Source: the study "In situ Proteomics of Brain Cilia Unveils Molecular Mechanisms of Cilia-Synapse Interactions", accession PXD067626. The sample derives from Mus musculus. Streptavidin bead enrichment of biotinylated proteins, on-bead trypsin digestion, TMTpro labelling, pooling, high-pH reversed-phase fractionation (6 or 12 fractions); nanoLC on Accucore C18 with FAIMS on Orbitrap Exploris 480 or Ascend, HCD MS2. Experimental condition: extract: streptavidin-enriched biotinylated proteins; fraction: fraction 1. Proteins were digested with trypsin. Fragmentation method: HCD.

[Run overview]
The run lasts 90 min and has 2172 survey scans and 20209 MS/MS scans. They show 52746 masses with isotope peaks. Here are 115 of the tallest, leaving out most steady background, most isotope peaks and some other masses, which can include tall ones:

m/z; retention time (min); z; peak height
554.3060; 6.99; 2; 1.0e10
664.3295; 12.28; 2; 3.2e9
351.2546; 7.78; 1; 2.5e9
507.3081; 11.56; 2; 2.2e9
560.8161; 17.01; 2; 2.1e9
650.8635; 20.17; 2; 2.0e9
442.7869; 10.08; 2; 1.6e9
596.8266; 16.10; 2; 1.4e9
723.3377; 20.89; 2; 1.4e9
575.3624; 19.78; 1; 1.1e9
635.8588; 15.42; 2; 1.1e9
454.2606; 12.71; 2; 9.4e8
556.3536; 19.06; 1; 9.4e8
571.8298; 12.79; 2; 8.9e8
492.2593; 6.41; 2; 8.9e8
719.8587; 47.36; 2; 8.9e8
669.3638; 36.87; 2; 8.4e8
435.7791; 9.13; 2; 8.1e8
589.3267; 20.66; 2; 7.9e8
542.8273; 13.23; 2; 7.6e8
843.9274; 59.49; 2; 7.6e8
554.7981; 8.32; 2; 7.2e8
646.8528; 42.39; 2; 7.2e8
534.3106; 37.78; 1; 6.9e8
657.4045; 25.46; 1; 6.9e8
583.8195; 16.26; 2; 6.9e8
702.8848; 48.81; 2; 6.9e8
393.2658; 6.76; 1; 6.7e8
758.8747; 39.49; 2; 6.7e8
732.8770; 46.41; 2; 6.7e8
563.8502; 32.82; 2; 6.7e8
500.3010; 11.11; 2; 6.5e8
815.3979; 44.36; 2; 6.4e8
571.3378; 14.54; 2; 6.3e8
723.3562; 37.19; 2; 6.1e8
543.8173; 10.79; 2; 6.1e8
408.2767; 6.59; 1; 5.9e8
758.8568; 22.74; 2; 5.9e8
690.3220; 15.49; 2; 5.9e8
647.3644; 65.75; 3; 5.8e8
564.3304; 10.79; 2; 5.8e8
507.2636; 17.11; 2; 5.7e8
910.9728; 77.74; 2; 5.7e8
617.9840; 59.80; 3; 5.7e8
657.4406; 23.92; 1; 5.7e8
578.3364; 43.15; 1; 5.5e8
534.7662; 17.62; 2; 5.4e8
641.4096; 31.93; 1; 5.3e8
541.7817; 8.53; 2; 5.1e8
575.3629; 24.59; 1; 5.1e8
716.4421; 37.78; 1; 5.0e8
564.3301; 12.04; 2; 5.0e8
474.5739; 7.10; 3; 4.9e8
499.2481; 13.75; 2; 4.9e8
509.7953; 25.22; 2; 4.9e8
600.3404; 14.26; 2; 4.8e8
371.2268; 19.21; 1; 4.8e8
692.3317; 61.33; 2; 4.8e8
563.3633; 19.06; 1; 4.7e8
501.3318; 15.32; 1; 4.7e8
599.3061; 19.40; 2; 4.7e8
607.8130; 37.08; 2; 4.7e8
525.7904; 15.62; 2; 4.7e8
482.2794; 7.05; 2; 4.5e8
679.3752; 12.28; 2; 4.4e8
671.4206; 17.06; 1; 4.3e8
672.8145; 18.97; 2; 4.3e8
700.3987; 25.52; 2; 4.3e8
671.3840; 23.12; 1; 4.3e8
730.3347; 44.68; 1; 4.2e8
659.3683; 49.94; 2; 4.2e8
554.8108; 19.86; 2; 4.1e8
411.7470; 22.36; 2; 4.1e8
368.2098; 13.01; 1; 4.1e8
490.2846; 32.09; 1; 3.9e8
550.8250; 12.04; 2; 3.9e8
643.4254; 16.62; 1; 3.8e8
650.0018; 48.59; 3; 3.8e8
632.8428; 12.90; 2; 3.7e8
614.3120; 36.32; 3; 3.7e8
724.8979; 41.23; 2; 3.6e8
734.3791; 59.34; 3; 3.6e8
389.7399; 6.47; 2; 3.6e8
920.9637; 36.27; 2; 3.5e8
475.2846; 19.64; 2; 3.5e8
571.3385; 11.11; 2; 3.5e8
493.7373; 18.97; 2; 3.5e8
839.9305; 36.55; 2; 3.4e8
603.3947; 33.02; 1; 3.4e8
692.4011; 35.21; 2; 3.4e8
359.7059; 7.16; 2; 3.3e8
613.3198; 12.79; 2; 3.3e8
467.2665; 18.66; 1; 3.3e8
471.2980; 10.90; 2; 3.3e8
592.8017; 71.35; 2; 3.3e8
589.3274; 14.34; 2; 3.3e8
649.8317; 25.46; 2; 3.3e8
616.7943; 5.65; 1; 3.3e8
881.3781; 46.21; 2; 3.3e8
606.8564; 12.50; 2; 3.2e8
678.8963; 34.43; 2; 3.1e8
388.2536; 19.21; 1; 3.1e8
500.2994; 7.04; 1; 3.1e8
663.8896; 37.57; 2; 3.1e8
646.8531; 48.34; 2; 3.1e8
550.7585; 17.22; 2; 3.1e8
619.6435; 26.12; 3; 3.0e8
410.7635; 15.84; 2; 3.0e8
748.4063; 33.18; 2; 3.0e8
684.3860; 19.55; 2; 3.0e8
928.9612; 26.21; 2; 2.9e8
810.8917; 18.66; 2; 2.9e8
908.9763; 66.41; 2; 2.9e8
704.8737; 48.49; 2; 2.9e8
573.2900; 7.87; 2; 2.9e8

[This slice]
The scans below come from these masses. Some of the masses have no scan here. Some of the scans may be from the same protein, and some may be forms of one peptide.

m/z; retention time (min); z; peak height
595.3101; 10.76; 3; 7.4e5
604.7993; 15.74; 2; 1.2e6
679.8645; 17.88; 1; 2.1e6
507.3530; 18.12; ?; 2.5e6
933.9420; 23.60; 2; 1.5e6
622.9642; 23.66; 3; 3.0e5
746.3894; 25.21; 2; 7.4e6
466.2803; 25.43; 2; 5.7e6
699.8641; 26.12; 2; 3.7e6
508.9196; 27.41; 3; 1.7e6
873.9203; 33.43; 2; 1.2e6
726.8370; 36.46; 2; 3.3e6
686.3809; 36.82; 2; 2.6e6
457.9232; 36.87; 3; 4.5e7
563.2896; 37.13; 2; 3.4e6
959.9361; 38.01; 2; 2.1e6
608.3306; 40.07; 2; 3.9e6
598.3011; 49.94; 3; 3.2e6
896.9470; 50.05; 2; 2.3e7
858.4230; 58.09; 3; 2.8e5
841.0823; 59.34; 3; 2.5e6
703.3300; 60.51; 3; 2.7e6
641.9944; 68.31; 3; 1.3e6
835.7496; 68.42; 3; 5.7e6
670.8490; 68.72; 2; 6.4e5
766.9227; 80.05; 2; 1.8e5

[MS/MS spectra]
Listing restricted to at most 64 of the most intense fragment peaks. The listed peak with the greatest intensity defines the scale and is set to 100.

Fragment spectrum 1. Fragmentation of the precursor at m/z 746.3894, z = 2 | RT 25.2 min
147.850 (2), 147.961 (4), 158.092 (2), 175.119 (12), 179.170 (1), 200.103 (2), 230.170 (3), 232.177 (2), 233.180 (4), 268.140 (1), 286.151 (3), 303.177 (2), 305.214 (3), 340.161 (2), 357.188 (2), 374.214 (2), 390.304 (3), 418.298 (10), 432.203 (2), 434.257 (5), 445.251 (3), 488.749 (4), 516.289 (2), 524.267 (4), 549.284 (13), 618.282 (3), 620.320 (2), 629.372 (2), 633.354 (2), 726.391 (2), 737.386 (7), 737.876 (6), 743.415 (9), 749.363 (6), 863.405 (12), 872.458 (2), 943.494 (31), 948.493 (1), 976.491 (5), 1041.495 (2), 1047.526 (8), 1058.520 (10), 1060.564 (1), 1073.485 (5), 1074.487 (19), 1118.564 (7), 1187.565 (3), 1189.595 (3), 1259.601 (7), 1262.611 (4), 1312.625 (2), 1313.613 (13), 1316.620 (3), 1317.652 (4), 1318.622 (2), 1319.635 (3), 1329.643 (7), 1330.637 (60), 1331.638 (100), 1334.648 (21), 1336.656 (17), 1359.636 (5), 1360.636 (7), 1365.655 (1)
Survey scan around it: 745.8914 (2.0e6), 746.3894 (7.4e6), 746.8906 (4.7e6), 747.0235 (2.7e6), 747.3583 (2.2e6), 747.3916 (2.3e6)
Peaks accounted for: 175.119 y1, 303.177 y2, 374.214 y3, 445.251 y4, 516.289 y5, 629.372 y6, 743.415 y7, 872.458 y8, 943.494 y9, 1058.520 y10, 434.257 b1, 549.284 b2, 620.320 b3, 749.363 b4, 863.405 b5, 976.491 b6, 1047.526 b7, 1118.564 b8, 1189.595 b9, 1317.652 b10, 158.092 y1-NH3, 286.151 y2-NH3, 357.188 y3-NH3, 726.391 y7-NH3, 1041.495 y10-NH3, 948.493 a6, 737.386 precursor-H2O++, 737.876 precursor-NH3++, 305.214 intact tag
What it could be:
1. (+304.21)-EDAENLAAAQR (99%)

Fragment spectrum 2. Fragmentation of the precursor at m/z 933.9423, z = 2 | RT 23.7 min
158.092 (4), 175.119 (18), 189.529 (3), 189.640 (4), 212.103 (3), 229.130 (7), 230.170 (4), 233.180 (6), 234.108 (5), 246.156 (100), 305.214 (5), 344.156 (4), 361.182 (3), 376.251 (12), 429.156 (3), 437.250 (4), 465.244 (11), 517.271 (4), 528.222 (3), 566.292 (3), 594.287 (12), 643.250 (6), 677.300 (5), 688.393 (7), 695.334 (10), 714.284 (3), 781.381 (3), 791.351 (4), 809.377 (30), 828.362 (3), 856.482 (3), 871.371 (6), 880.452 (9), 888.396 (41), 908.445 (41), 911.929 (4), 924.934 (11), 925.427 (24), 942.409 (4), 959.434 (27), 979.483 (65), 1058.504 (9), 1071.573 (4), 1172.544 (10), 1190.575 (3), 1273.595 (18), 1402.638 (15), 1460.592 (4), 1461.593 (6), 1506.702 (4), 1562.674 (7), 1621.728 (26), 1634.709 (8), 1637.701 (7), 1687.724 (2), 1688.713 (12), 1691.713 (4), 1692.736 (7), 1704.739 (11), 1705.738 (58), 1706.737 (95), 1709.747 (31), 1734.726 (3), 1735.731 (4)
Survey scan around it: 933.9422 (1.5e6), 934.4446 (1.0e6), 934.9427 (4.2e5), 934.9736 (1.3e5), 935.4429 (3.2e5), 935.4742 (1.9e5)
Peaks accounted for: 175.119 y1, 246.156 y2, 361.182 y3, 517.271 y5, 677.300 y6, 791.351 y7, 888.396 y8, 959.434 y9, 1058.504 y10, 1172.544 y11, 1273.595 y12, 1402.638 y13, 465.244 b1, 594.287 b2, 695.334 b3, 809.377 b4, 908.445 b5, 979.483 b6, 1190.575 b8, 1506.702 b11, 1621.728 b12, 158.092 y1-NH3, 229.130 y2-NH3, 344.156 y3-NH3, 871.371 y8-NH3, 942.409 y9-NH3, 437.250 a1, 566.292 a2, 781.381 a4, 880.452 a5, 924.934 precursor-H2O++, 925.427 precursor-NH3++, 212.103 PN internal, 429.156 PNC(+57.02)G internal, 528.222 PNC(+57.02)GV internal, 643.250 PNC(+57.02)GVD internal, 305.214 intact tag
What it could be:
1. (+304.21)-C(+57.02)ETNVAPNC(+57.02)GVDAR (99%)

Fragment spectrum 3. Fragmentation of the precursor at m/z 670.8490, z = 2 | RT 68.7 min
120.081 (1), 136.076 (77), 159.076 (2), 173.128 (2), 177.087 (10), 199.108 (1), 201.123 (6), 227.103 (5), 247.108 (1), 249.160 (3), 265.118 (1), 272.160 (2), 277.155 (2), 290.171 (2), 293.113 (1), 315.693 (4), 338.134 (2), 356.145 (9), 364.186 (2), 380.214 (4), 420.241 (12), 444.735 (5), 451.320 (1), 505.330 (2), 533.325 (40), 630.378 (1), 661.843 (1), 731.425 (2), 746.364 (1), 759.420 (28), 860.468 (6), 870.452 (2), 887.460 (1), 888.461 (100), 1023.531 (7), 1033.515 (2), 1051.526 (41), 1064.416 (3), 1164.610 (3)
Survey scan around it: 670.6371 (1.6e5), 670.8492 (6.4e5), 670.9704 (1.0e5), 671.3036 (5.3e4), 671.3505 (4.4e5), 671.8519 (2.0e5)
Peaks accounted for: 177.087 y2, 290.171 y3, 420.241 b1, 533.325 b2, 630.378 b3, 759.420 b4, 888.461 b5, 1051.526 b6, 1164.610 b7, 159.076 y2-H2O, 272.160 y3-H2O, 870.452 b5-H2O, 1033.515 b6-H2O, 505.330 a2, 731.425 a4, 860.468 a5, 1023.531 a6, 661.843 precursor-H2O++, 173.128 LS-CO internal, 199.108 PE-CO internal, 201.123 LS internal, 227.103 PE internal, 249.160 YL-CO internal, 265.118 EY-CO internal, 277.155 YL internal, 293.113 EY internal, 338.134 PEE-H2O internal, 356.145 PEE internal, 364.186 YLS internal, 136.076 Y immonium
What it could be:
1. (+304.21)-DLPEEYLSA (99%)

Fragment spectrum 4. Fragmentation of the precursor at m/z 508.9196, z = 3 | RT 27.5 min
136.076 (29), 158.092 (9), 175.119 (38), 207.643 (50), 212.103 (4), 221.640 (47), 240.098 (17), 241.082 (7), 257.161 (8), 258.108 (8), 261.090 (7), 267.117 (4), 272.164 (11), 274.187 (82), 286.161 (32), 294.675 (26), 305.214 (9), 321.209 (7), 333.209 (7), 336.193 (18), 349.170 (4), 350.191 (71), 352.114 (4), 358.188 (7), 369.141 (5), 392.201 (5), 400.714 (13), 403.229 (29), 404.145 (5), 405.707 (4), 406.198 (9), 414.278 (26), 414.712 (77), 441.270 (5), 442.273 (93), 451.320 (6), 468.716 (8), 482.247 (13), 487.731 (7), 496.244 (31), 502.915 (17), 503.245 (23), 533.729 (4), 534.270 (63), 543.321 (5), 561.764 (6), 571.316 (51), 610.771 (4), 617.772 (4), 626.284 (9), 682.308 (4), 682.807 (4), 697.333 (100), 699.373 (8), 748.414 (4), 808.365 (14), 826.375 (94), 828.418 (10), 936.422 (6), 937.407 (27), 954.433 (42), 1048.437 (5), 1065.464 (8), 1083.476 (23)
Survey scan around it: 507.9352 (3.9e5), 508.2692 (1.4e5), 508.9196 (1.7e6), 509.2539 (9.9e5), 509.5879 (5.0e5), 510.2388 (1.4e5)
Peaks accounted for: 175.119 y1, 274.187 y2, 403.229 y3, 534.270 y4, 697.333 y5, 349.170 y5++, 826.375 y6, 954.433 y7, 1083.476 y8, 442.273 b1, 221.640 b1++, 571.316 b2, 286.161 b2++, 699.373 b3, 350.191 b3++, 828.418 b4, 414.712 b4++, 496.244 b5++, 561.764 b6++, 626.284 b7++, 158.092 y1-NH3, 257.161 y2-NH3, 808.365 y6-H2O, 936.422 y7-H2O, 937.407 y7-NH3, 468.716 y7-H2O++, 1065.464 y8-H2O, 533.729 y8-NH3++, 405.707 b4-H2O++, 406.198 b4-NH3++, 487.731 b5-NH3++, 617.772 b7-NH3++, 414.278 a1, 543.321 a2, 502.915 precursor-H2O+++, 503.245 precursor-NH3+++, 240.098 EQ-H2O internal, 258.108 EQ internal, 261.090 ME internal, 136.076 Y immonium, 305.214 intact tag
What it could be:
1. (+304.21)-HEQEYMEVR (99%)

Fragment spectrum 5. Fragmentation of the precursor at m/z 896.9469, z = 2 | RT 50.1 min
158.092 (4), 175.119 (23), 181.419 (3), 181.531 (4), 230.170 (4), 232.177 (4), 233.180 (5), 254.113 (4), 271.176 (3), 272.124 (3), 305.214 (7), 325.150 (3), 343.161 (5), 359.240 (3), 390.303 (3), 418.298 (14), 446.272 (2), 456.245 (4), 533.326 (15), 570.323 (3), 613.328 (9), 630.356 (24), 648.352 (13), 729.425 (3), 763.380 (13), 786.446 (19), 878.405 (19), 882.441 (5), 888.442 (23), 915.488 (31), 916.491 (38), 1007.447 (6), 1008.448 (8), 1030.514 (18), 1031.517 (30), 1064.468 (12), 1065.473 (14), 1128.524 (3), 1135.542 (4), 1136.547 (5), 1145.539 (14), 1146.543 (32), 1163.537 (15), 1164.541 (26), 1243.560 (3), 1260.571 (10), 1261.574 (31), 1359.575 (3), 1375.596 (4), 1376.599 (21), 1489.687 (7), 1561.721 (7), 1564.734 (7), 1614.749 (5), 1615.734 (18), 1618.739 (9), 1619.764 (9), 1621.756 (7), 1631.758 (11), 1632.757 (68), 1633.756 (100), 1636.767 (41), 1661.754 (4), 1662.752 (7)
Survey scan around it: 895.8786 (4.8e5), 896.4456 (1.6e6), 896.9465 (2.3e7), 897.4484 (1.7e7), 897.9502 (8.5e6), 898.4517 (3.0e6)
Peaks accounted for: 175.119 y1, 359.240 y3, 446.272 y4, 630.356 y6, 729.425 y7, 786.446 y8, 915.488 y9, 1030.514 y10, 1145.539 y11, 1375.596 y13, 418.298 b1, 533.326 b2, 648.352 b3, 763.380 b4, 878.405 b5, 1007.447 b6, 1064.468 b7, 1163.537 b8, 158.092 y1-NH3, 271.176 y2-NH3, 613.328 y6-NH3, 1128.524 y11-NH3, 390.303 a1, 1135.542 a8, 888.442 precursor-NH3++, 254.113 PSS-H2O internal, 272.124 PSS internal, 343.161 PSSA internal, 456.245 PSSAL internal, 305.214 intact tag, 1008.448 b6 isotope, 1065.473 b7 isotope, 1136.547 a8 isotope
What it could be:
1. (+304.21)-LDDDDEGVPSSALR (99%)

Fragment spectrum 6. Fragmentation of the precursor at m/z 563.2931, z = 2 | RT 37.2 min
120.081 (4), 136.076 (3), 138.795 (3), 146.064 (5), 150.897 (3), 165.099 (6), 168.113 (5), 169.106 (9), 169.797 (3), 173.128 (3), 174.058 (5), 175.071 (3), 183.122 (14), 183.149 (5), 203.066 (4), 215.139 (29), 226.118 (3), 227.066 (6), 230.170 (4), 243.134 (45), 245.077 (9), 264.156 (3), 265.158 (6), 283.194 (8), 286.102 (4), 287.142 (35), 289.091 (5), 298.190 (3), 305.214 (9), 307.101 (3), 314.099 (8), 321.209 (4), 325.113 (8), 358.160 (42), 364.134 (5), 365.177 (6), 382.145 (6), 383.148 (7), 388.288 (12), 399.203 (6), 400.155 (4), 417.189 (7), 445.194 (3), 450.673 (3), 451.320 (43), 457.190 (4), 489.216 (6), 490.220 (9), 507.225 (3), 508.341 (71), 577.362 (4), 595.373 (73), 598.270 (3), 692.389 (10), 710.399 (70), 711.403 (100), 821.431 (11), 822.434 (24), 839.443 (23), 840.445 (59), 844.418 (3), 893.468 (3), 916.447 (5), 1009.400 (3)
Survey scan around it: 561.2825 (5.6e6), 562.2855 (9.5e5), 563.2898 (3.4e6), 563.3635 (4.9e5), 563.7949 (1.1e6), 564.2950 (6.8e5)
Peaks accounted for: 451.320 y1, 508.341 y2, 595.373 y3, 710.399 y4, 839.443 y5, 174.058 b1, 287.142 b2, 577.362 y3-H2O, 692.389 y4-H2O, 821.431 y5-H2O, 146.064 a1, 358.160 IED internal, 445.194 IEDS internal, 305.214 intact tag
What it could be:
1. (+42.01)-MIEDSGK(+304.21) (99%)

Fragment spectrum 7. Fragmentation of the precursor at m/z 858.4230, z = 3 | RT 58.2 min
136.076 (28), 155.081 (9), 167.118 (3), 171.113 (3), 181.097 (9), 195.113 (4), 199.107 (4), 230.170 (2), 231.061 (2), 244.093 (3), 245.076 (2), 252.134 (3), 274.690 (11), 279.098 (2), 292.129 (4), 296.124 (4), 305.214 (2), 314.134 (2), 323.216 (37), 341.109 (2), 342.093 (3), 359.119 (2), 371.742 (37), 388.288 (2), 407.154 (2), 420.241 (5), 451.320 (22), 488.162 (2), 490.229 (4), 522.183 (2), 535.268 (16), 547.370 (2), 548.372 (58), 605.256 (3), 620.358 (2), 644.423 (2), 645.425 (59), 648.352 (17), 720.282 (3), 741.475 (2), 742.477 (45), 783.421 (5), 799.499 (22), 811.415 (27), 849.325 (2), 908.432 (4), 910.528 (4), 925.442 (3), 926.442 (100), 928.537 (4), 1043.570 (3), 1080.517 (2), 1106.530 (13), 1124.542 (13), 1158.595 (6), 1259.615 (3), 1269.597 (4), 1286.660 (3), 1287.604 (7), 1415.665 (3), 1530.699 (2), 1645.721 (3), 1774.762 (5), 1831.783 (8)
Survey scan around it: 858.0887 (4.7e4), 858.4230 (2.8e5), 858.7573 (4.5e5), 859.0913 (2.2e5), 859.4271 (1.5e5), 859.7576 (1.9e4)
Peaks accounted for: 451.320 y1, 548.372 y2, 274.690 y2++, 645.425 y3, 323.216 y3++, 742.477 y4, 371.742 y4++, 799.499 y5, 928.537 y6, 1043.570 y7, 1158.595 y8, 1286.660 y9, 420.241 b1, 535.268 b2, 648.352 b3, 811.415 b4, 926.442 b5, 1124.542 b7, 1287.604 b8, 1415.665 b9, 1530.699 b10, 1645.721 b11, 1774.762 b12, 1831.783 b13, 910.528 y6-H2O, 908.432 b5-H2O, 1106.530 b7-H2O, 1269.597 b8-H2O, 620.358 a3, 783.421 a4, 1259.615 a8, 155.081 GP internal, 167.118 PP-CO internal, 171.113 PT-CO internal, 181.097 PT-H2O internal, 195.113 PP internal, 199.107 PT internal, 231.061 DD internal, 244.093 QD internal, 245.076 DE internal, 252.134 GPP internal, 279.098 YD internal, 292.129 YQ internal, 296.124 DPT-H2O internal, 314.134 DPT internal, 359.119 QDD internal, 407.154 YQD internal, 488.162 QDDE internal, 490.229 PTYQ internal, 522.183 YQDD internal, 605.256 PTYQD internal, 720.282 PTYQDD internal, 136.076 Y immonium, 305.214 intact tag
What it could be:
1. (+304.21)-DDLYDPTYQDDEGPPPK(+304.21) (99%)

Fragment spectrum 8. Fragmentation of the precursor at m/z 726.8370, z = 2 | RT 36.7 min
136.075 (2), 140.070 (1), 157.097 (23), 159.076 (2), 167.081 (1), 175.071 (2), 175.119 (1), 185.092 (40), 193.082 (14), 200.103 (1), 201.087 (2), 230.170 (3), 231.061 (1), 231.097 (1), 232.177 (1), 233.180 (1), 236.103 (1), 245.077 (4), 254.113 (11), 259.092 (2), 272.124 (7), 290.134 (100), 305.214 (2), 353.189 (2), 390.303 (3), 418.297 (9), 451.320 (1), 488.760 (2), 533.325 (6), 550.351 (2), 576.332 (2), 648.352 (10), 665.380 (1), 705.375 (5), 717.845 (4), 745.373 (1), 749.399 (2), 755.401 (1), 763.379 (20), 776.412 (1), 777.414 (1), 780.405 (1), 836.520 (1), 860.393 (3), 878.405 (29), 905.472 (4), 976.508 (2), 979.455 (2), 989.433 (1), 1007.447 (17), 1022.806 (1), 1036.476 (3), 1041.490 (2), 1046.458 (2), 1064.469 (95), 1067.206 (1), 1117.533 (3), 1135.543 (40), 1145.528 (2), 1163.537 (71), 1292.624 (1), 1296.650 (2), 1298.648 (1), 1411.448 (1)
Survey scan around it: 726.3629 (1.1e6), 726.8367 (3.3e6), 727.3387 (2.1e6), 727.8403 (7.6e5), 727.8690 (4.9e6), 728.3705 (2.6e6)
Against scan 5, the neutral mass is about 340.22 Da lighter. The peaks in common include scan 5's b1, b2, b3, b4, b5, b6, b7 and b8. Moved by the same mass: scan 5's y6 to 290.134 (y3 here).
Peaks accounted for: 193.082 y2, 290.134 y3, 418.297 b1, 533.325 b2, 648.352 b3, 763.379 b4, 878.405 b5, 1007.447 b6, 1064.469 b7, 1163.537 b8, 175.071 y2-H2O, 272.124 y3-H2O, 745.373 b4-H2O, 860.393 b5-H2O, 989.433 b6-H2O, 1046.458 b7-H2O, 1145.528 b8-H2O, 390.303 a1, 979.455 a6, 1036.476 a7, 1135.543 a8, 157.097 GV internal, 167.081 PS-H2O internal, 185.092 PS internal, 231.061 DD internal, 245.077 DE internal, 305.214 intact tag
What it could be:
1. (+304.21)-LDDDDEGVPSS (99%)

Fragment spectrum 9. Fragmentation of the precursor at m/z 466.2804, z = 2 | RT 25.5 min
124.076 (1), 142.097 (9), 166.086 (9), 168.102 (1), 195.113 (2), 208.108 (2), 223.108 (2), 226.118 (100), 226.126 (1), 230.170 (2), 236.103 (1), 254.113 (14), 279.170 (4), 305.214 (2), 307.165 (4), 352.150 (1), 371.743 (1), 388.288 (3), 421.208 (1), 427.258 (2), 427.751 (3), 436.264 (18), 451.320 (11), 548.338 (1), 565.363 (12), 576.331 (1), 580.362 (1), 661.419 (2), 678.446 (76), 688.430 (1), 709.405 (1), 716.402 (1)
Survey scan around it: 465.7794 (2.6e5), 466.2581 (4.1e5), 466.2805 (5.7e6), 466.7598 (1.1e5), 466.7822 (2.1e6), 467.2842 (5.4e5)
Peaks accounted for: -
What it could be: unknown

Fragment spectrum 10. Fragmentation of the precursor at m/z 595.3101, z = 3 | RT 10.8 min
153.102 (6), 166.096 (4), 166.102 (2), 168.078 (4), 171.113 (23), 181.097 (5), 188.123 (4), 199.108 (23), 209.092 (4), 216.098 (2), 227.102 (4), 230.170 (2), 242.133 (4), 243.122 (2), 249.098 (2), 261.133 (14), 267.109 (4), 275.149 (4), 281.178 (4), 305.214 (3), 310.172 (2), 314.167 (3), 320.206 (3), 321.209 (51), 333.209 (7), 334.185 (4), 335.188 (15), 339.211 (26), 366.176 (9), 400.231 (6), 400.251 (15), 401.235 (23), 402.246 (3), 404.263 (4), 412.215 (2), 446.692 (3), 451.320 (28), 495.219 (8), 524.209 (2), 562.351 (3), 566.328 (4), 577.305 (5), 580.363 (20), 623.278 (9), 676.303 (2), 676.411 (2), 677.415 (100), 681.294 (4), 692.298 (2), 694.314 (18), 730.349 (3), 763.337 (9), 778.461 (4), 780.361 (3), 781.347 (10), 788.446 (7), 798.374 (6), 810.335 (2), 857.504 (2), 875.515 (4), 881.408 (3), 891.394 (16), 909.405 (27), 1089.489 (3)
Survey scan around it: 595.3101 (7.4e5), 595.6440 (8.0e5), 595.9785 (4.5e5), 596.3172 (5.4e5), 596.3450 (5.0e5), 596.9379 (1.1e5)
Peaks accounted for: 451.320 y1, 580.363 y2, 677.415 y3, 339.211 y3++, 778.461 y4, 875.515 y5, 366.176 b3, 495.219 b4, 623.278 b5, 694.314 b6, 781.347 b7, 909.405 b8, 562.351 y2-H2O, 857.504 y5-H2O, 676.303 b6-H2O, 763.337 b7-H2O, 891.394 b8-H2O, 446.692 b8-NH3++, 1089.489 b10-H2O, 881.408 a8, 171.113 PT-CO internal, 181.097 PT-H2O internal, 199.108 PT internal, 209.092 PE-H2O internal, 216.098 SQ internal, 227.102 PE internal, 249.098 EH-H2O internal, 267.109 EH internal, 524.209 EHEQ internal, 305.214 intact tag
What it could be:
1. VEHEQASQPTPEK(+304.21) (99%)

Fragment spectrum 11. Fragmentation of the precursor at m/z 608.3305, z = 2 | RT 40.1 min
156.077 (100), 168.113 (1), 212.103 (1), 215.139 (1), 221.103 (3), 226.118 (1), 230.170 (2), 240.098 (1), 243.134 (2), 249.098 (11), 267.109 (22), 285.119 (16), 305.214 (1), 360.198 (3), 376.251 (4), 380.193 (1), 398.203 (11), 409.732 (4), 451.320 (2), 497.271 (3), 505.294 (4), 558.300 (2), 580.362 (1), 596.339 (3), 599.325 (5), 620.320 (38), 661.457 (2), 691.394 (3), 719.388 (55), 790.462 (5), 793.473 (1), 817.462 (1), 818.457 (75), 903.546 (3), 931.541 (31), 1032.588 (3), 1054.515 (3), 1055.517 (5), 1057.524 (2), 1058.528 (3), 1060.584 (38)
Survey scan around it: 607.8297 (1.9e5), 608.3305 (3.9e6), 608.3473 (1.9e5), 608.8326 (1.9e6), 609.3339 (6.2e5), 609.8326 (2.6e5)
Peaks accounted for: 156.077 y1, 285.119 y2, 398.203 y3, 497.271 y4, 596.339 y5, 376.251 b1, 505.294 b2, 620.320 b3, 719.388 b4, 818.457 b5, 931.541 b6, 1060.584 b7, 267.109 y2-H2O, 380.193 y3-H2O, 691.394 a4, 790.462 a5, 903.546 a6, 1032.588 a7, 599.325 precursor-H2O++, 215.139 LE-CO internal, 243.134 LE internal, 305.214 intact tag
What it could be:
1. (+304.21)-AEDVVLEH (99%)

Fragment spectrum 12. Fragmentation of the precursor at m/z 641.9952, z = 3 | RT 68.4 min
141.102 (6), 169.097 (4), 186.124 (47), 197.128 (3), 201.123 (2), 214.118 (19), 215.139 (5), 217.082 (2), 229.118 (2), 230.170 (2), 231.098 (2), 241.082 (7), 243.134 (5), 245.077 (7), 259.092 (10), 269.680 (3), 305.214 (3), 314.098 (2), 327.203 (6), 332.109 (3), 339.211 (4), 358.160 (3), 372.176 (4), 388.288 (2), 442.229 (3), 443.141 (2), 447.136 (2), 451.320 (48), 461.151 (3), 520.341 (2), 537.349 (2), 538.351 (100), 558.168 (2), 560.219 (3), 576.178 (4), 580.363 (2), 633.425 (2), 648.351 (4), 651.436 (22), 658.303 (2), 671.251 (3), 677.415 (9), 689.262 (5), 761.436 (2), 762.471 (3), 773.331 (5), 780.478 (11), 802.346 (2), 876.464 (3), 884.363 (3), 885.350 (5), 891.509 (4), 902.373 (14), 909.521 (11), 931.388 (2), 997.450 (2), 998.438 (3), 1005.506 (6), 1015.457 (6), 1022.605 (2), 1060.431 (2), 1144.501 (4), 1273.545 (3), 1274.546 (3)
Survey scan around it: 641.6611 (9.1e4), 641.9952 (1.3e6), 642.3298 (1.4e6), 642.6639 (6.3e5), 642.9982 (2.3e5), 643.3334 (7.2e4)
Peaks accounted for: 451.320 y1, 538.351 y2, 269.680 y2++, 651.436 y3, 780.478 y4, 909.521 y5, 1022.605 y6, 214.118 b2, 327.203 b3, 442.229 b4, 658.303 b6, 773.331 b7, 902.373 b8, 1015.457 b9, 1144.501 b10, 1273.545 b11, 520.341 y2-H2O, 633.425 y3-H2O, 762.471 y4-H2O, 891.509 y5-H2O, 884.363 b8-H2O, 885.350 b8-NH3, 997.450 b9-H2O, 998.438 b9-NH3, 186.124 a2, 201.123 LS internal, 215.139 EI-CO internal, 217.082 SE internal, 229.118 LD internal, 231.098 EE-CO internal, 241.082 EE-H2O internal, 243.134 EI internal, 245.077 ED internal, 259.092 EE internal, 314.098 DSE-H2O internal, 332.109 DSE internal, 358.160 DEI internal, 372.176 EIE internal, 447.136 DSED internal, 461.151 SEDE internal, 305.214 intact tag, 1274.546 b11 isotope
What it could be:
1. NVLDSEDEIEELSK(+304.21) (99%)

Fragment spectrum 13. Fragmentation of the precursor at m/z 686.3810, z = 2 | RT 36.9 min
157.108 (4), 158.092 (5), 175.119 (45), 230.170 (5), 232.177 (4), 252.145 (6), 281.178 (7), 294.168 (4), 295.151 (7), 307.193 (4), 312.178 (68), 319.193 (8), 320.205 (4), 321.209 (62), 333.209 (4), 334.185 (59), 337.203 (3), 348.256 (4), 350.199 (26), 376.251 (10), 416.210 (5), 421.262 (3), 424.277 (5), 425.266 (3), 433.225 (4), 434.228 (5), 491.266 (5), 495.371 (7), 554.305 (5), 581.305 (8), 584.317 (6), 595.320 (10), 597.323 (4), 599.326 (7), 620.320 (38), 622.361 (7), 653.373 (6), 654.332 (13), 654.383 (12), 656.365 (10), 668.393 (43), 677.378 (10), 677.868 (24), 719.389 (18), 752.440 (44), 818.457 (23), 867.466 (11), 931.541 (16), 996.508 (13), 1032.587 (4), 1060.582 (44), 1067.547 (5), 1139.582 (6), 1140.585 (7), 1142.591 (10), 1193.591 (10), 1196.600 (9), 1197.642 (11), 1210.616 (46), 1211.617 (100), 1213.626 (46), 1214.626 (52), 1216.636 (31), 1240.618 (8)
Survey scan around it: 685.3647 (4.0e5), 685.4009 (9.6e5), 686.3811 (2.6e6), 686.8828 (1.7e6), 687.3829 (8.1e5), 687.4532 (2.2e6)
Against scan 11, this peptide measures about 156.10 Da heavier. The peaks in common include scan 11's b1, b3, b4, b5, b6 and b7. Moved by the same mass: that scan's y1 to 312.178 (y2 here), y3 to 554.305 (y4 here), y4 to 653.373 (y5 here), y5 to 752.440 (y6 here).
Peaks accounted for: 175.119 y1, 312.178 y2, 554.305 y4, 653.373 y5, 752.440 y6, 867.466 y7, 996.508 y8, 376.251 b1, 620.320 b3, 719.389 b4, 818.457 b5, 931.541 b6, 1060.582 b7, 1197.642 b8, 599.326 b8++, 157.108 y1-H2O, 158.092 y1-NH3, 294.168 y2-H2O, 295.151 y2-NH3, 348.256 a1, 1032.587 a7, 677.378 precursor-H2O++, 677.868 precursor-NH3++
What it could be:
1. (+304.21)-AEDVVLEHR (99%)

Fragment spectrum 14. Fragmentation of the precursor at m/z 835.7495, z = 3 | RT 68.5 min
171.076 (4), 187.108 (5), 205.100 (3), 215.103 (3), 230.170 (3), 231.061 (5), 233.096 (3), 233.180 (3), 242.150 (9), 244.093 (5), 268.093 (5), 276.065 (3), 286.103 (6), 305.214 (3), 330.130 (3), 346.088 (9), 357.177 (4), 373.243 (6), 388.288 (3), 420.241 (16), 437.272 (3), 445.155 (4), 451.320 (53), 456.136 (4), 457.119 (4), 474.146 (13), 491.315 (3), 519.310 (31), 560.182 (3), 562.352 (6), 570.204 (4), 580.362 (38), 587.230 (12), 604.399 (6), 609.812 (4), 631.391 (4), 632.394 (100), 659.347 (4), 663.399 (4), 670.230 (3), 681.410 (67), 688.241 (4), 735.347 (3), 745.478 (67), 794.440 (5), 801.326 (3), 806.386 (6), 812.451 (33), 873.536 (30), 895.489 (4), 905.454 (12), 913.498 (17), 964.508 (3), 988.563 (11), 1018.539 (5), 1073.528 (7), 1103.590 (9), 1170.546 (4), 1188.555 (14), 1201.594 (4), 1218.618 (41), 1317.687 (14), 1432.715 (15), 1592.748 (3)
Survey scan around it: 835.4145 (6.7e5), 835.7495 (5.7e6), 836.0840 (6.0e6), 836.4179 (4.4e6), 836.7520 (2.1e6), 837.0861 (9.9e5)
Peaks accounted for: 451.320 y1, 580.362 y2, 681.410 y3, 812.451 y4, 913.498 y5, 1073.528 y6, 1188.555 y7, 420.241 b1, 519.310 b2, 632.394 b3, 745.478 b4, 873.536 b5, 988.563 b6, 1103.590 b7, 1218.618 b8, 1317.687 b9, 1432.715 b10, 1592.748 b11, 562.352 y2-H2O, 663.399 y3-H2O, 794.440 y4-H2O, 895.489 y5-H2O, 1170.546 y7-H2O, 1201.594 b8-NH3, 491.315 a2, 604.399 a3, 187.108 DV-CO internal, 205.100 TM-CO internal, 215.103 DV internal, 231.061 DD internal, 233.096 TM internal, 242.150 LQ internal, 244.093 QD internal, 276.065 DC(+57.02) internal, 330.130 DDV internal, 346.088 DDD internal, 357.177 LQD internal, 445.155 DDDV internal, 474.146 QDDD internal, 305.214 intact tag
What it could be:
1. (+304.21)-DVILQDDDVDC(+57.02)TMTEK(+304.21) (99%)

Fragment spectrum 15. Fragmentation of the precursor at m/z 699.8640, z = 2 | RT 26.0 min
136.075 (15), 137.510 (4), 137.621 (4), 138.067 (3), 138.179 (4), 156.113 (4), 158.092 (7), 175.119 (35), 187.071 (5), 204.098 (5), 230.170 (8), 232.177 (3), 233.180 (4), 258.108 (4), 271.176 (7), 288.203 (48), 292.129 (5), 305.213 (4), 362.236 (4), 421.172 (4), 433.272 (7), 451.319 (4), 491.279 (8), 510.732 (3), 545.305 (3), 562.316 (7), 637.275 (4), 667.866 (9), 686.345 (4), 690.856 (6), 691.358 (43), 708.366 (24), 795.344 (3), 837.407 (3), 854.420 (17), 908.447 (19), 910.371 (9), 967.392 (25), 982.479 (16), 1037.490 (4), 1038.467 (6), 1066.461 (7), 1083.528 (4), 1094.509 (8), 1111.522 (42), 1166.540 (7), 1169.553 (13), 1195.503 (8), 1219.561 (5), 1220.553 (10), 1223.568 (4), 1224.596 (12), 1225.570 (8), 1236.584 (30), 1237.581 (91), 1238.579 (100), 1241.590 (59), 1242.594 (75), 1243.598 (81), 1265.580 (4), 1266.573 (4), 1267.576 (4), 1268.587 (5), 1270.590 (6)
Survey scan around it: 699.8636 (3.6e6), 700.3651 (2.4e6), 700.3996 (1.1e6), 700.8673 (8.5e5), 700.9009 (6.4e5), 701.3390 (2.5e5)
Peaks accounted for: 175.119 y1, 288.203 y2, 545.305 y4, 708.366 y5, 837.407 y6, 908.447 y7, 1037.490 y8, 362.236 b1, 491.279 b2, 562.316 b3, 691.358 b4, 854.420 b5, 982.479 b6, 1111.522 b7, 1224.596 b8, 158.092 y1-NH3, 271.176 y2-NH3, 510.732 y8-NH3++, 1083.528 a7, 690.856 precursor-H2O++, 421.172 EYQ internal, 136.075 Y immonium, 305.213 intact tag
What it could be:
1. (+304.21)-GEAEYQEIR (99%)

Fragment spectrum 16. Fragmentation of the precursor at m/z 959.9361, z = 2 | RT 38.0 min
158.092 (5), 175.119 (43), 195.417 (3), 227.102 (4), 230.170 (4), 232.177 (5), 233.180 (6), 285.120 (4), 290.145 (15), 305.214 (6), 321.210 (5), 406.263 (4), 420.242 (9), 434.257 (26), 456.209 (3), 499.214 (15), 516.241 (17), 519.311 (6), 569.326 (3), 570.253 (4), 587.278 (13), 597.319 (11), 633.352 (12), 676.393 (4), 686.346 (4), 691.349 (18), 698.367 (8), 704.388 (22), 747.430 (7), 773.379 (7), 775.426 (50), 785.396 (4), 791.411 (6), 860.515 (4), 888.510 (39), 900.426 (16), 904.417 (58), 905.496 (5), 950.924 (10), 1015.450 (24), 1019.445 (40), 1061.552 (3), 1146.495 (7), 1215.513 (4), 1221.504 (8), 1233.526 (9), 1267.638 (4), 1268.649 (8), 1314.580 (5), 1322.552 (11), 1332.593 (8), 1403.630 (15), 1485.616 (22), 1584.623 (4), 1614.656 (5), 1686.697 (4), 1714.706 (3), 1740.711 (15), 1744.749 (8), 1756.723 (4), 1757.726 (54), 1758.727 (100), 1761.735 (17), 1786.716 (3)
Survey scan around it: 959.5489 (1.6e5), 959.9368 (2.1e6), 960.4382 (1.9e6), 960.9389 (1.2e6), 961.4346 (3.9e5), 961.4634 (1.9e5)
Peaks accounted for: 175.119 y1, 290.145 y2, 516.241 y4, 587.278 y5, 686.346 y6, 773.379 y7, 904.417 y8, 1019.445 y9, 1221.504 y11, 1322.552 y12, 1485.616 y13, 434.257 b1, 597.319 b2, 698.367 b3, 785.396 b4, 900.426 b5, 1015.450 b6, 1146.495 b7, 1233.526 b8, 1332.593 b9, 1403.630 b10, 1744.749 b13, 158.092 y1-NH3, 499.214 y4-NH3, 570.253 y5-NH3, 1215.513 b8-H2O, 1314.580 b9-H2O, 406.263 a1, 569.326 a2, 950.924 precursor-H2O++, 227.102 PE internal, 305.214 intact tag
What it could be:
1. (+304.21)-EYTSDDMSVAPEDR (99%)

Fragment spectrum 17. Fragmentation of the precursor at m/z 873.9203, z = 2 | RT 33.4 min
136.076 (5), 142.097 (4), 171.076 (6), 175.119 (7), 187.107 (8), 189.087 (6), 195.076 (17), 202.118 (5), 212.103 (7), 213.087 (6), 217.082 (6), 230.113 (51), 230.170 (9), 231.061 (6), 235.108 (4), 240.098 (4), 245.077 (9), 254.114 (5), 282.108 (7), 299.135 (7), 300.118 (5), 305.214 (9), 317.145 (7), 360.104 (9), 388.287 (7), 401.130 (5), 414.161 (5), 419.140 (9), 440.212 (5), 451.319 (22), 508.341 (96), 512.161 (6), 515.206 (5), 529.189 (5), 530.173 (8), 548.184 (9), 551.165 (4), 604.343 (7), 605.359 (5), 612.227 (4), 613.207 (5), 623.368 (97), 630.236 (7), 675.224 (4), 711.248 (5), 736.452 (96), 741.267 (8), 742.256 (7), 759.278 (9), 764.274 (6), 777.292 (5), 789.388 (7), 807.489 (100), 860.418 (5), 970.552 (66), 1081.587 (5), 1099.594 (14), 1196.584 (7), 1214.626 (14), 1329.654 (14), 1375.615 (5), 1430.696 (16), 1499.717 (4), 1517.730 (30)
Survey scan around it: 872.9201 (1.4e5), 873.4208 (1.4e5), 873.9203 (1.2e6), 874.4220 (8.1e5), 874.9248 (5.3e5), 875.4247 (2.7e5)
Peaks accounted for: 451.319 y1, 508.341 y2, 623.368 y3, 736.452 y4, 807.489 y5, 970.552 y6, 1099.594 y7, 1214.626 y8, 1329.654 y9, 1430.696 y10, 1517.730 y11, 230.113 b2, 317.145 b3, 777.292 b7, 605.359 y3-H2O, 1081.587 y7-H2O, 1499.717 y11-H2O, 212.103 b2-H2O, 213.087 b2-NH3, 299.135 b3-H2O, 300.118 b3-NH3, 515.206 b5-H2O, 630.236 b6-H2O, 759.278 b7-H2O, 202.118 a2, 171.076 ST-H2O internal, 189.087 ST internal, 217.082 TD internal, 231.061 DD internal, 235.108 YA internal, 245.077 DE internal, 360.104 DDE internal, 419.140 STDD internal, 136.076 Y immonium, 305.214 intact tag
What it could be:
1. TQSTDDEYALDGK(+304.21) (99%)

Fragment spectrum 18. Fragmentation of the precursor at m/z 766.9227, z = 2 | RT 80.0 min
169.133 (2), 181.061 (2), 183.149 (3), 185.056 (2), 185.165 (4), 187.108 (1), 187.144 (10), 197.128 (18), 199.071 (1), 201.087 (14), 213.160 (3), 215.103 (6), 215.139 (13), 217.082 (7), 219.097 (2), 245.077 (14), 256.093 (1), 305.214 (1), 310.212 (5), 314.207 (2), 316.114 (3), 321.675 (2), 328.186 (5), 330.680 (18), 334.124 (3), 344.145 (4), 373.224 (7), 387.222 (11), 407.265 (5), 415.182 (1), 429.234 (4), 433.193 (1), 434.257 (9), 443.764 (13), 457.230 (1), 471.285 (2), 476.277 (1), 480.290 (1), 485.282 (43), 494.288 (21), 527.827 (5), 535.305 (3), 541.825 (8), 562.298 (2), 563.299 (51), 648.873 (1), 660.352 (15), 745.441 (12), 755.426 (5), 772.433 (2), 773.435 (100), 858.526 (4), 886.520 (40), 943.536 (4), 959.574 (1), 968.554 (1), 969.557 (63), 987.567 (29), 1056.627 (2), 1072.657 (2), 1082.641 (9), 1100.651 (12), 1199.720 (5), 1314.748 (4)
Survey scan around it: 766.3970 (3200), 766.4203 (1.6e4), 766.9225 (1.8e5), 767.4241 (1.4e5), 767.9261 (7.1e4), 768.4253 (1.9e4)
Peaks accounted for: 219.097 y2, 334.124 y3, 433.193 y4, 434.257 b1, 563.299 b2, 660.352 b3, 773.435 b4, 886.520 b5, 987.567 b6, 1100.651 b7, 1199.720 b8, 1314.748 b9, 201.087 y2-H2O, 316.114 y3-H2O, 415.182 y4-H2O, 755.426 b4-H2O, 969.557 b6-H2O, 1082.641 b7-H2O, 535.305 a2, 745.441 a4, 858.526 a5, 959.574 a6, 1072.657 a7, 185.165 LV-CO internal, 187.108 VD-CO internal, 187.144 LT-CO internal, 197.128 LT-H2O internal, 213.160 LV internal, 215.103 VD internal, 215.139 LT internal, 217.082 DE-CO internal, 245.077 DE internal, 314.207 TLV internal, 328.186 LVD internal, 344.145 VDE internal, 429.234 TLVD internal, 457.230 LVDE internal, 305.214 intact tag
What it could be:
1. (+304.21)-EEPILTLVDEA (99%)

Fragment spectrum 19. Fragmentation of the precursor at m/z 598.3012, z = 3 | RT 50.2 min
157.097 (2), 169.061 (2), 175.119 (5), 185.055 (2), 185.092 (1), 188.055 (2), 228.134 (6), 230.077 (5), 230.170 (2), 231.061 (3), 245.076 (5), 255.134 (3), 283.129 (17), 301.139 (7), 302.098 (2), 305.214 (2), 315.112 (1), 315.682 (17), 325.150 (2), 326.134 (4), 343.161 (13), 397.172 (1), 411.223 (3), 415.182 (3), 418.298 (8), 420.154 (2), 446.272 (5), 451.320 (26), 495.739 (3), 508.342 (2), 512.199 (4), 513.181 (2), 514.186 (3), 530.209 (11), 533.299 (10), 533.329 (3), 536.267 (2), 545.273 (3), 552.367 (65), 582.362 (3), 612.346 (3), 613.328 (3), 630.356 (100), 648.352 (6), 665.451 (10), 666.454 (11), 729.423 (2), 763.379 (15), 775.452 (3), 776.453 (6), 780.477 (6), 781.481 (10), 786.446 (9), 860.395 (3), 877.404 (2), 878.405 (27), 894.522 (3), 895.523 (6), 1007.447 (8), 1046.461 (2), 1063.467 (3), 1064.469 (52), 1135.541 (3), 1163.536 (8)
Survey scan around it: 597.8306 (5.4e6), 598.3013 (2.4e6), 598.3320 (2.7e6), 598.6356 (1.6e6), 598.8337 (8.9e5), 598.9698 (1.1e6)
Same neutral mass as scan 5, at another charge and at about the same time. The peaks in common include that scan's b6, b7, b8, y1, y4, y6, y7 and y8.
Peaks accounted for: 175.119 y1, 446.272 y4, 533.299 y5, 630.356 y6, 315.682 y6++, 729.423 y7, 786.446 y8, 418.298 b1, 533.329 b2, 648.352 b3, 763.379 b4, 878.405 b5, 1007.447 b6, 1064.469 b7, 1163.536 b8, 612.346 y6-H2O, 613.328 y6-NH3, 860.395 b5-H2O, 1046.461 b7-H2O, 1135.541 a8, 157.097 GV internal, 185.092 PS internal, 231.061 DD internal, 245.076 DE internal, 302.098 DEG internal, 343.161 PSSA internal, 305.214 intact tag
What it could be:
1. (+304.21)-LDDDDEGVPSSALR (99%)

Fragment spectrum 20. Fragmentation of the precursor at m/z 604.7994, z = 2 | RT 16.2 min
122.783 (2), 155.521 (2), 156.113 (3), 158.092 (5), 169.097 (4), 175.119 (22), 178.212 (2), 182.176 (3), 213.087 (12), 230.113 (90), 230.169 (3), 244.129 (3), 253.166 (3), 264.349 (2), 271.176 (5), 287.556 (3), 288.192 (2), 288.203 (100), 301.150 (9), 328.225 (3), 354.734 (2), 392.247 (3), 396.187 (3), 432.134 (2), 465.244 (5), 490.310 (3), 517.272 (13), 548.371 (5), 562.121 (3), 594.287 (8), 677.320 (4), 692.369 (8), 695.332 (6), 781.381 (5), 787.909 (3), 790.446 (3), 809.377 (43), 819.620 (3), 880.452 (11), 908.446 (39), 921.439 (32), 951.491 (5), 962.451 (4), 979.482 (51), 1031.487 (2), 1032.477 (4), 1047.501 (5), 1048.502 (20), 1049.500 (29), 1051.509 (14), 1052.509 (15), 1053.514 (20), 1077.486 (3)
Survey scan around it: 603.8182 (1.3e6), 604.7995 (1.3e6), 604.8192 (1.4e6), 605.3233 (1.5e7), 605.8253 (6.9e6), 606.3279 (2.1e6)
Against scan 2, the neutral mass is about 658.29 Da lighter. Recurring here: that scan's b1, b2, b3, b4, b5 and b6. Moved by the same mass: scan 2's y8 to 230.113 (y2 here), y9 to 301.150 (y3 here).
Peaks accounted for: 230.113 y2, 301.150 y3, 465.244 b1, 594.287 b2, 695.332 b3, 809.377 b4, 908.446 b5, 979.482 b6, 213.087 y2-NH3, 677.320 b3-H2O, 962.451 b6-NH3, 781.381 a4, 880.452 a5, 951.491 a6, 169.097 AP internal
What it could be:
1. (+304.21)-C(+57.02)ETNVAPN (99%)

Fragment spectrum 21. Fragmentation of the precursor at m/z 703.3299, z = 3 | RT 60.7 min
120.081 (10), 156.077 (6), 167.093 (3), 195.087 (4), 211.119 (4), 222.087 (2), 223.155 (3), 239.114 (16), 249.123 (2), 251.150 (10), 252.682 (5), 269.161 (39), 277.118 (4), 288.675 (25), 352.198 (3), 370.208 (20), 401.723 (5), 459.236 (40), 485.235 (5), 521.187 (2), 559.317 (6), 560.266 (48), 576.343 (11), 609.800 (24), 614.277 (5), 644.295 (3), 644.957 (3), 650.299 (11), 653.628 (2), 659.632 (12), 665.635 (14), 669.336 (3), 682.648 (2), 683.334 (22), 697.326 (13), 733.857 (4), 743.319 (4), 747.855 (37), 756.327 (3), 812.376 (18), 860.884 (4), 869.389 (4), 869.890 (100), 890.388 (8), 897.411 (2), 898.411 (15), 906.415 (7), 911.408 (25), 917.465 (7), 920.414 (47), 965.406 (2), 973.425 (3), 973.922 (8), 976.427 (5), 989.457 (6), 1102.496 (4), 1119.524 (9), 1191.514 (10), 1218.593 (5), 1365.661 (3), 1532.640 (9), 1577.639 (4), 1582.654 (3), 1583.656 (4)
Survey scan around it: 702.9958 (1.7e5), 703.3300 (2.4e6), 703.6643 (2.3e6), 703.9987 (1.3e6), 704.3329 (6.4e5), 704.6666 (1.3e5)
Peaks accounted for: 269.161 y2, 370.208 y3, 485.235 y4, 614.277 y5, 743.319 y6, 890.388 y7, 989.457 y8, 1191.514 y10, 1532.640 y13, 576.343 b2, 288.675 b2++, 401.723 b4++, 917.465 b5, 459.236 b5++, 1119.524 b7, 560.266 b7++, 1218.593 b8, 609.800 b8++, 1365.661 b9, 683.334 b9++, 747.855 b10++, 812.376 b11++, 869.890 b12++, 920.414 b13++, 251.150 y2-H2O, 352.198 y3-H2O, 559.317 b2-NH3, 1102.496 b7-NH3, 860.884 b12-H2O++, 911.408 b13-H2O++, 697.326 precursor-H2O+++, 211.119 TH-CO internal, 239.114 TH internal, 249.123 FE-CO internal, 277.118 FE internal, 521.187 FEED internal, 120.081 F immonium
What it could be:
1. (+304.21)-RDPEDSDVFEEDTHL (99%)

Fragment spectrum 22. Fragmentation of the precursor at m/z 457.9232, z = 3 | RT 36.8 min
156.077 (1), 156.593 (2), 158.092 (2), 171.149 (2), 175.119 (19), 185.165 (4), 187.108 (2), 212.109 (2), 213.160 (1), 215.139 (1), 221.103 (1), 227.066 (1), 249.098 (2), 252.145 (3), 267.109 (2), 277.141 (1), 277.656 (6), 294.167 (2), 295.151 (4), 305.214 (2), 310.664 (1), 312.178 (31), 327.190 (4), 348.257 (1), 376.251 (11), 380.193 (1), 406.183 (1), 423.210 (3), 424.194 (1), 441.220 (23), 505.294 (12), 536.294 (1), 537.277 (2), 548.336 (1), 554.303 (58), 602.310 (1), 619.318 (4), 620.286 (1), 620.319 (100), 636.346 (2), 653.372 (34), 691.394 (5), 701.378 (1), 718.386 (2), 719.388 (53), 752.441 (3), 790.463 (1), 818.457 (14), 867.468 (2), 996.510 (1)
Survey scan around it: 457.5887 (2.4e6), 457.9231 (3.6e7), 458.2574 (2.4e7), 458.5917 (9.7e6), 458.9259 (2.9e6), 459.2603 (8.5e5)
The same neutral mass as scan 13, in a different charge state and at about the same time. Recurring here: that scan's b5, y1, y2, y4, y5, y6, y7 and y8.
Peaks accounted for: 175.119 y1, 312.178 y2, 156.593 y2++, 441.220 y3, 554.303 y4, 277.656 y4++, 653.372 y5, 327.190 y5++, 752.441 y6, 867.468 y7, 996.510 y8, 376.251 b1, 505.294 b2, 620.319 b3, 719.388 b4, 818.457 b5, 158.092 y1-NH3, 294.167 y2-H2O, 295.151 y2-NH3, 423.210 y3-H2O, 424.194 y3-NH3, 212.109 y3-H2O++, 536.294 y4-H2O, 537.277 y4-NH3, 636.346 y5-NH3, 602.310 b3-H2O, 701.378 b4-H2O, 348.257 a1, 691.394 a4, 790.463 a5, 185.165 VL-CO internal, 213.160 VL internal, 249.098 EH-H2O internal, 267.109 EH internal, 380.193 LEH internal, 305.214 intact tag
What it could be:
1. (+304.21)-AEDVVLEHR (99%)

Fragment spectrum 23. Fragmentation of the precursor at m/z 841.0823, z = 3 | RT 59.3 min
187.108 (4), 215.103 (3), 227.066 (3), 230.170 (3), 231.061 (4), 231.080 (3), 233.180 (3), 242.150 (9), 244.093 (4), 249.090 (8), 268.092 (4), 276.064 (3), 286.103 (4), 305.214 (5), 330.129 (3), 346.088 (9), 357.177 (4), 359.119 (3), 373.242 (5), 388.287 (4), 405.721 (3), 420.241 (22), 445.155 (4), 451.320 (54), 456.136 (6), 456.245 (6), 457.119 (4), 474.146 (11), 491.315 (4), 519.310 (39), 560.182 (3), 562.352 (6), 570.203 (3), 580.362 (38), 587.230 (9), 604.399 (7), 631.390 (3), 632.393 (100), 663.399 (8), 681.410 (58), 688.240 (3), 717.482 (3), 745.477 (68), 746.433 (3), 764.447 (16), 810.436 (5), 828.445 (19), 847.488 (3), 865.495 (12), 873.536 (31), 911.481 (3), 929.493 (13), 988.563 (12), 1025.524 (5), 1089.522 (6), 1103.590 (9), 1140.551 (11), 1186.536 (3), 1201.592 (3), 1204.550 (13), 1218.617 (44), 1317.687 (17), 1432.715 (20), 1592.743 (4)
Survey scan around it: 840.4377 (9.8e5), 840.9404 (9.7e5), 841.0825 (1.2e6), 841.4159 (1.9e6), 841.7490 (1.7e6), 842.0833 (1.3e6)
Relative to scan 14, the neutral mass is about 16.00 Da heavier. The peaks in common include that scan's b7, b8, b9, b10, b11, y1, y2 and y3. Shifted by that mass: scan 14's y4 to 828.445, y5 to 929.493, y6 to 1089.522, y7 to 1204.550.
Peaks accounted for: 451.320 y1, 580.362 y2, 681.410 y3, 828.445 y4, 929.493 y5, 1089.522 y6, 1204.550 y7, 420.241 b1, 519.310 b2, 632.393 b3, 745.477 b4, 873.536 b5, 988.563 b6, 1103.590 b7, 1218.617 b8, 1317.687 b9, 1432.715 b10, 1592.743 b11, 562.352 y2-H2O, 663.399 y3-H2O, 764.447 y4-CH4SO, 810.436 y4-H2O, 405.721 y4-H2O++, 865.495 y5-CH4SO, 911.481 y5-H2O, 456.245 y5-H2O++, 1025.524 y6-CH4SO, 1140.551 y7-CH4SO, 1186.536 y7-H2O, 1201.592 b8-NH3, 491.315 a2, 604.399 a3, 717.482 a4, 187.108 DV-CO internal, 215.103 DV internal, 231.061 DD internal, 231.080 TM(+15.99)-H2O internal, 242.150 LQ internal, 244.093 QD internal, 249.090 TM(+15.99) internal, 276.064 DC(+57.02) internal, 330.129 DDV internal, 346.088 DDD internal, 357.177 LQD internal, 359.119 QDD internal, 445.155 DDDV internal, 474.146 QDDD internal, 305.214 intact tag
What it could be:
1. (+304.21)-DVILQDDDVDC(+57.02)TM(+15.99)TEK(+304.21) (99%)

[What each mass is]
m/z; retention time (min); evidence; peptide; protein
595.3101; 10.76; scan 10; VEHEQASQPTPEK(+304.21); Dtna
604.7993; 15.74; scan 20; (+304.21)-C(+57.02)ETNVAPN; Prkce
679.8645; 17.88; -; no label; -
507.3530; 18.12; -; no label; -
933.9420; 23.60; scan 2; (+304.21)-C(+57.02)ETNVAPNC(+57.02)GVDAR; Prkce
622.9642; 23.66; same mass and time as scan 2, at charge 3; (+304.21)-C(+57.02)ETNVAPNC(+57.02)GVDAR; Prkce
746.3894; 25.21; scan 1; (+304.21)-EDAENLAAAQR; Arfgef1
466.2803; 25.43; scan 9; no label; -
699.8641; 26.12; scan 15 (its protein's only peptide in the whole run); (+304.21)-GEAEYQEIR; Nectin1 (rests on one peptide)
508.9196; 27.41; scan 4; (+304.21)-HEQEYMEVR; Tmed2
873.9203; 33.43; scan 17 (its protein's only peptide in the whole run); TQSTDDEYALDGK(+304.21); Arhgap5 (rests on one peptide)
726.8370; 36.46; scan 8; (+304.21)-LDDDDEGVPSS; Cdk5
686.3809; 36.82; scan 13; (+304.21)-AEDVVLEHR; Chid1
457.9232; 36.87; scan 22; (+304.21)-AEDVVLEHR; Chid1
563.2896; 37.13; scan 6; (+42.01)-MIEDSGK(+304.21); Dtna
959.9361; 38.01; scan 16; (+304.21)-EYTSDDMSVAPEDR; Arfgef1
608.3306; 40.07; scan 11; (+304.21)-AEDVVLEH; Chid1
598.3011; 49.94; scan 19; (+304.21)-LDDDDEGVPSSALR; Cdk5
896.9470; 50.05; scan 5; (+304.21)-LDDDDEGVPSSALR; Cdk5
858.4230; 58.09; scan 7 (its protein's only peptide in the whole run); (+304.21)-DDLYDPTYQDDEGPPPK(+304.21); Scd2 (rests on one peptide)
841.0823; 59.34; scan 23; (+304.21)-DVILQDDDVDC(+57.02)TM(+15.99)TEK(+304.21); Prkce
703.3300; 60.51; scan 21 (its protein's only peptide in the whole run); (+304.21)-RDPEDSDVFEEDTHL; Podxl2 (rests on one peptide)
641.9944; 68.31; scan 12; NVLDSEDEIEELSK(+304.21); Chid1
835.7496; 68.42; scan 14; (+304.21)-DVILQDDDVDC(+57.02)TMTEK(+304.21); Prkce
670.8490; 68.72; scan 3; (+304.21)-DLPEEYLSA; Arfgef1
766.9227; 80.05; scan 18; (+304.21)-EEPILTLVDEA; Prkce

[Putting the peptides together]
- Scans 1, 3 and 16: 3 peptides of Brefeldin A-inhibited guanine nucleotide-exchange protein 1 (Arfgef1, G3X9K3). These scans cover residues 861-869, 1360-1373 and 1641-1651 of its 1846 residues.
- Scans 2, 14, 18, 20 and 23: 4 peptides of Protein kinase C epsilon type (Prkce, P16054). These scans cover residues 284-297, 442-457 and 705-715 of its 737 residues.
- Scans 5, 8 and 19: 2 peptides of Cyclin-dependent kinase 5 (Cdk5, P49615). These scans cover residues 37-50 of its 292 residues.
- Scans 6 and 10: 2 peptides of Dystrobrevin alpha (Dtna, Q9D2N4). These scans cover residues 1-7 and 492-504 of its 746 residues.
- Scans 11, 12, 13 and 22: 3 peptides of Chitinase domain-containing protein 1 (Chid1, Q922Q9). These scans cover residues 57-65 and 162-175 of its 393 residues.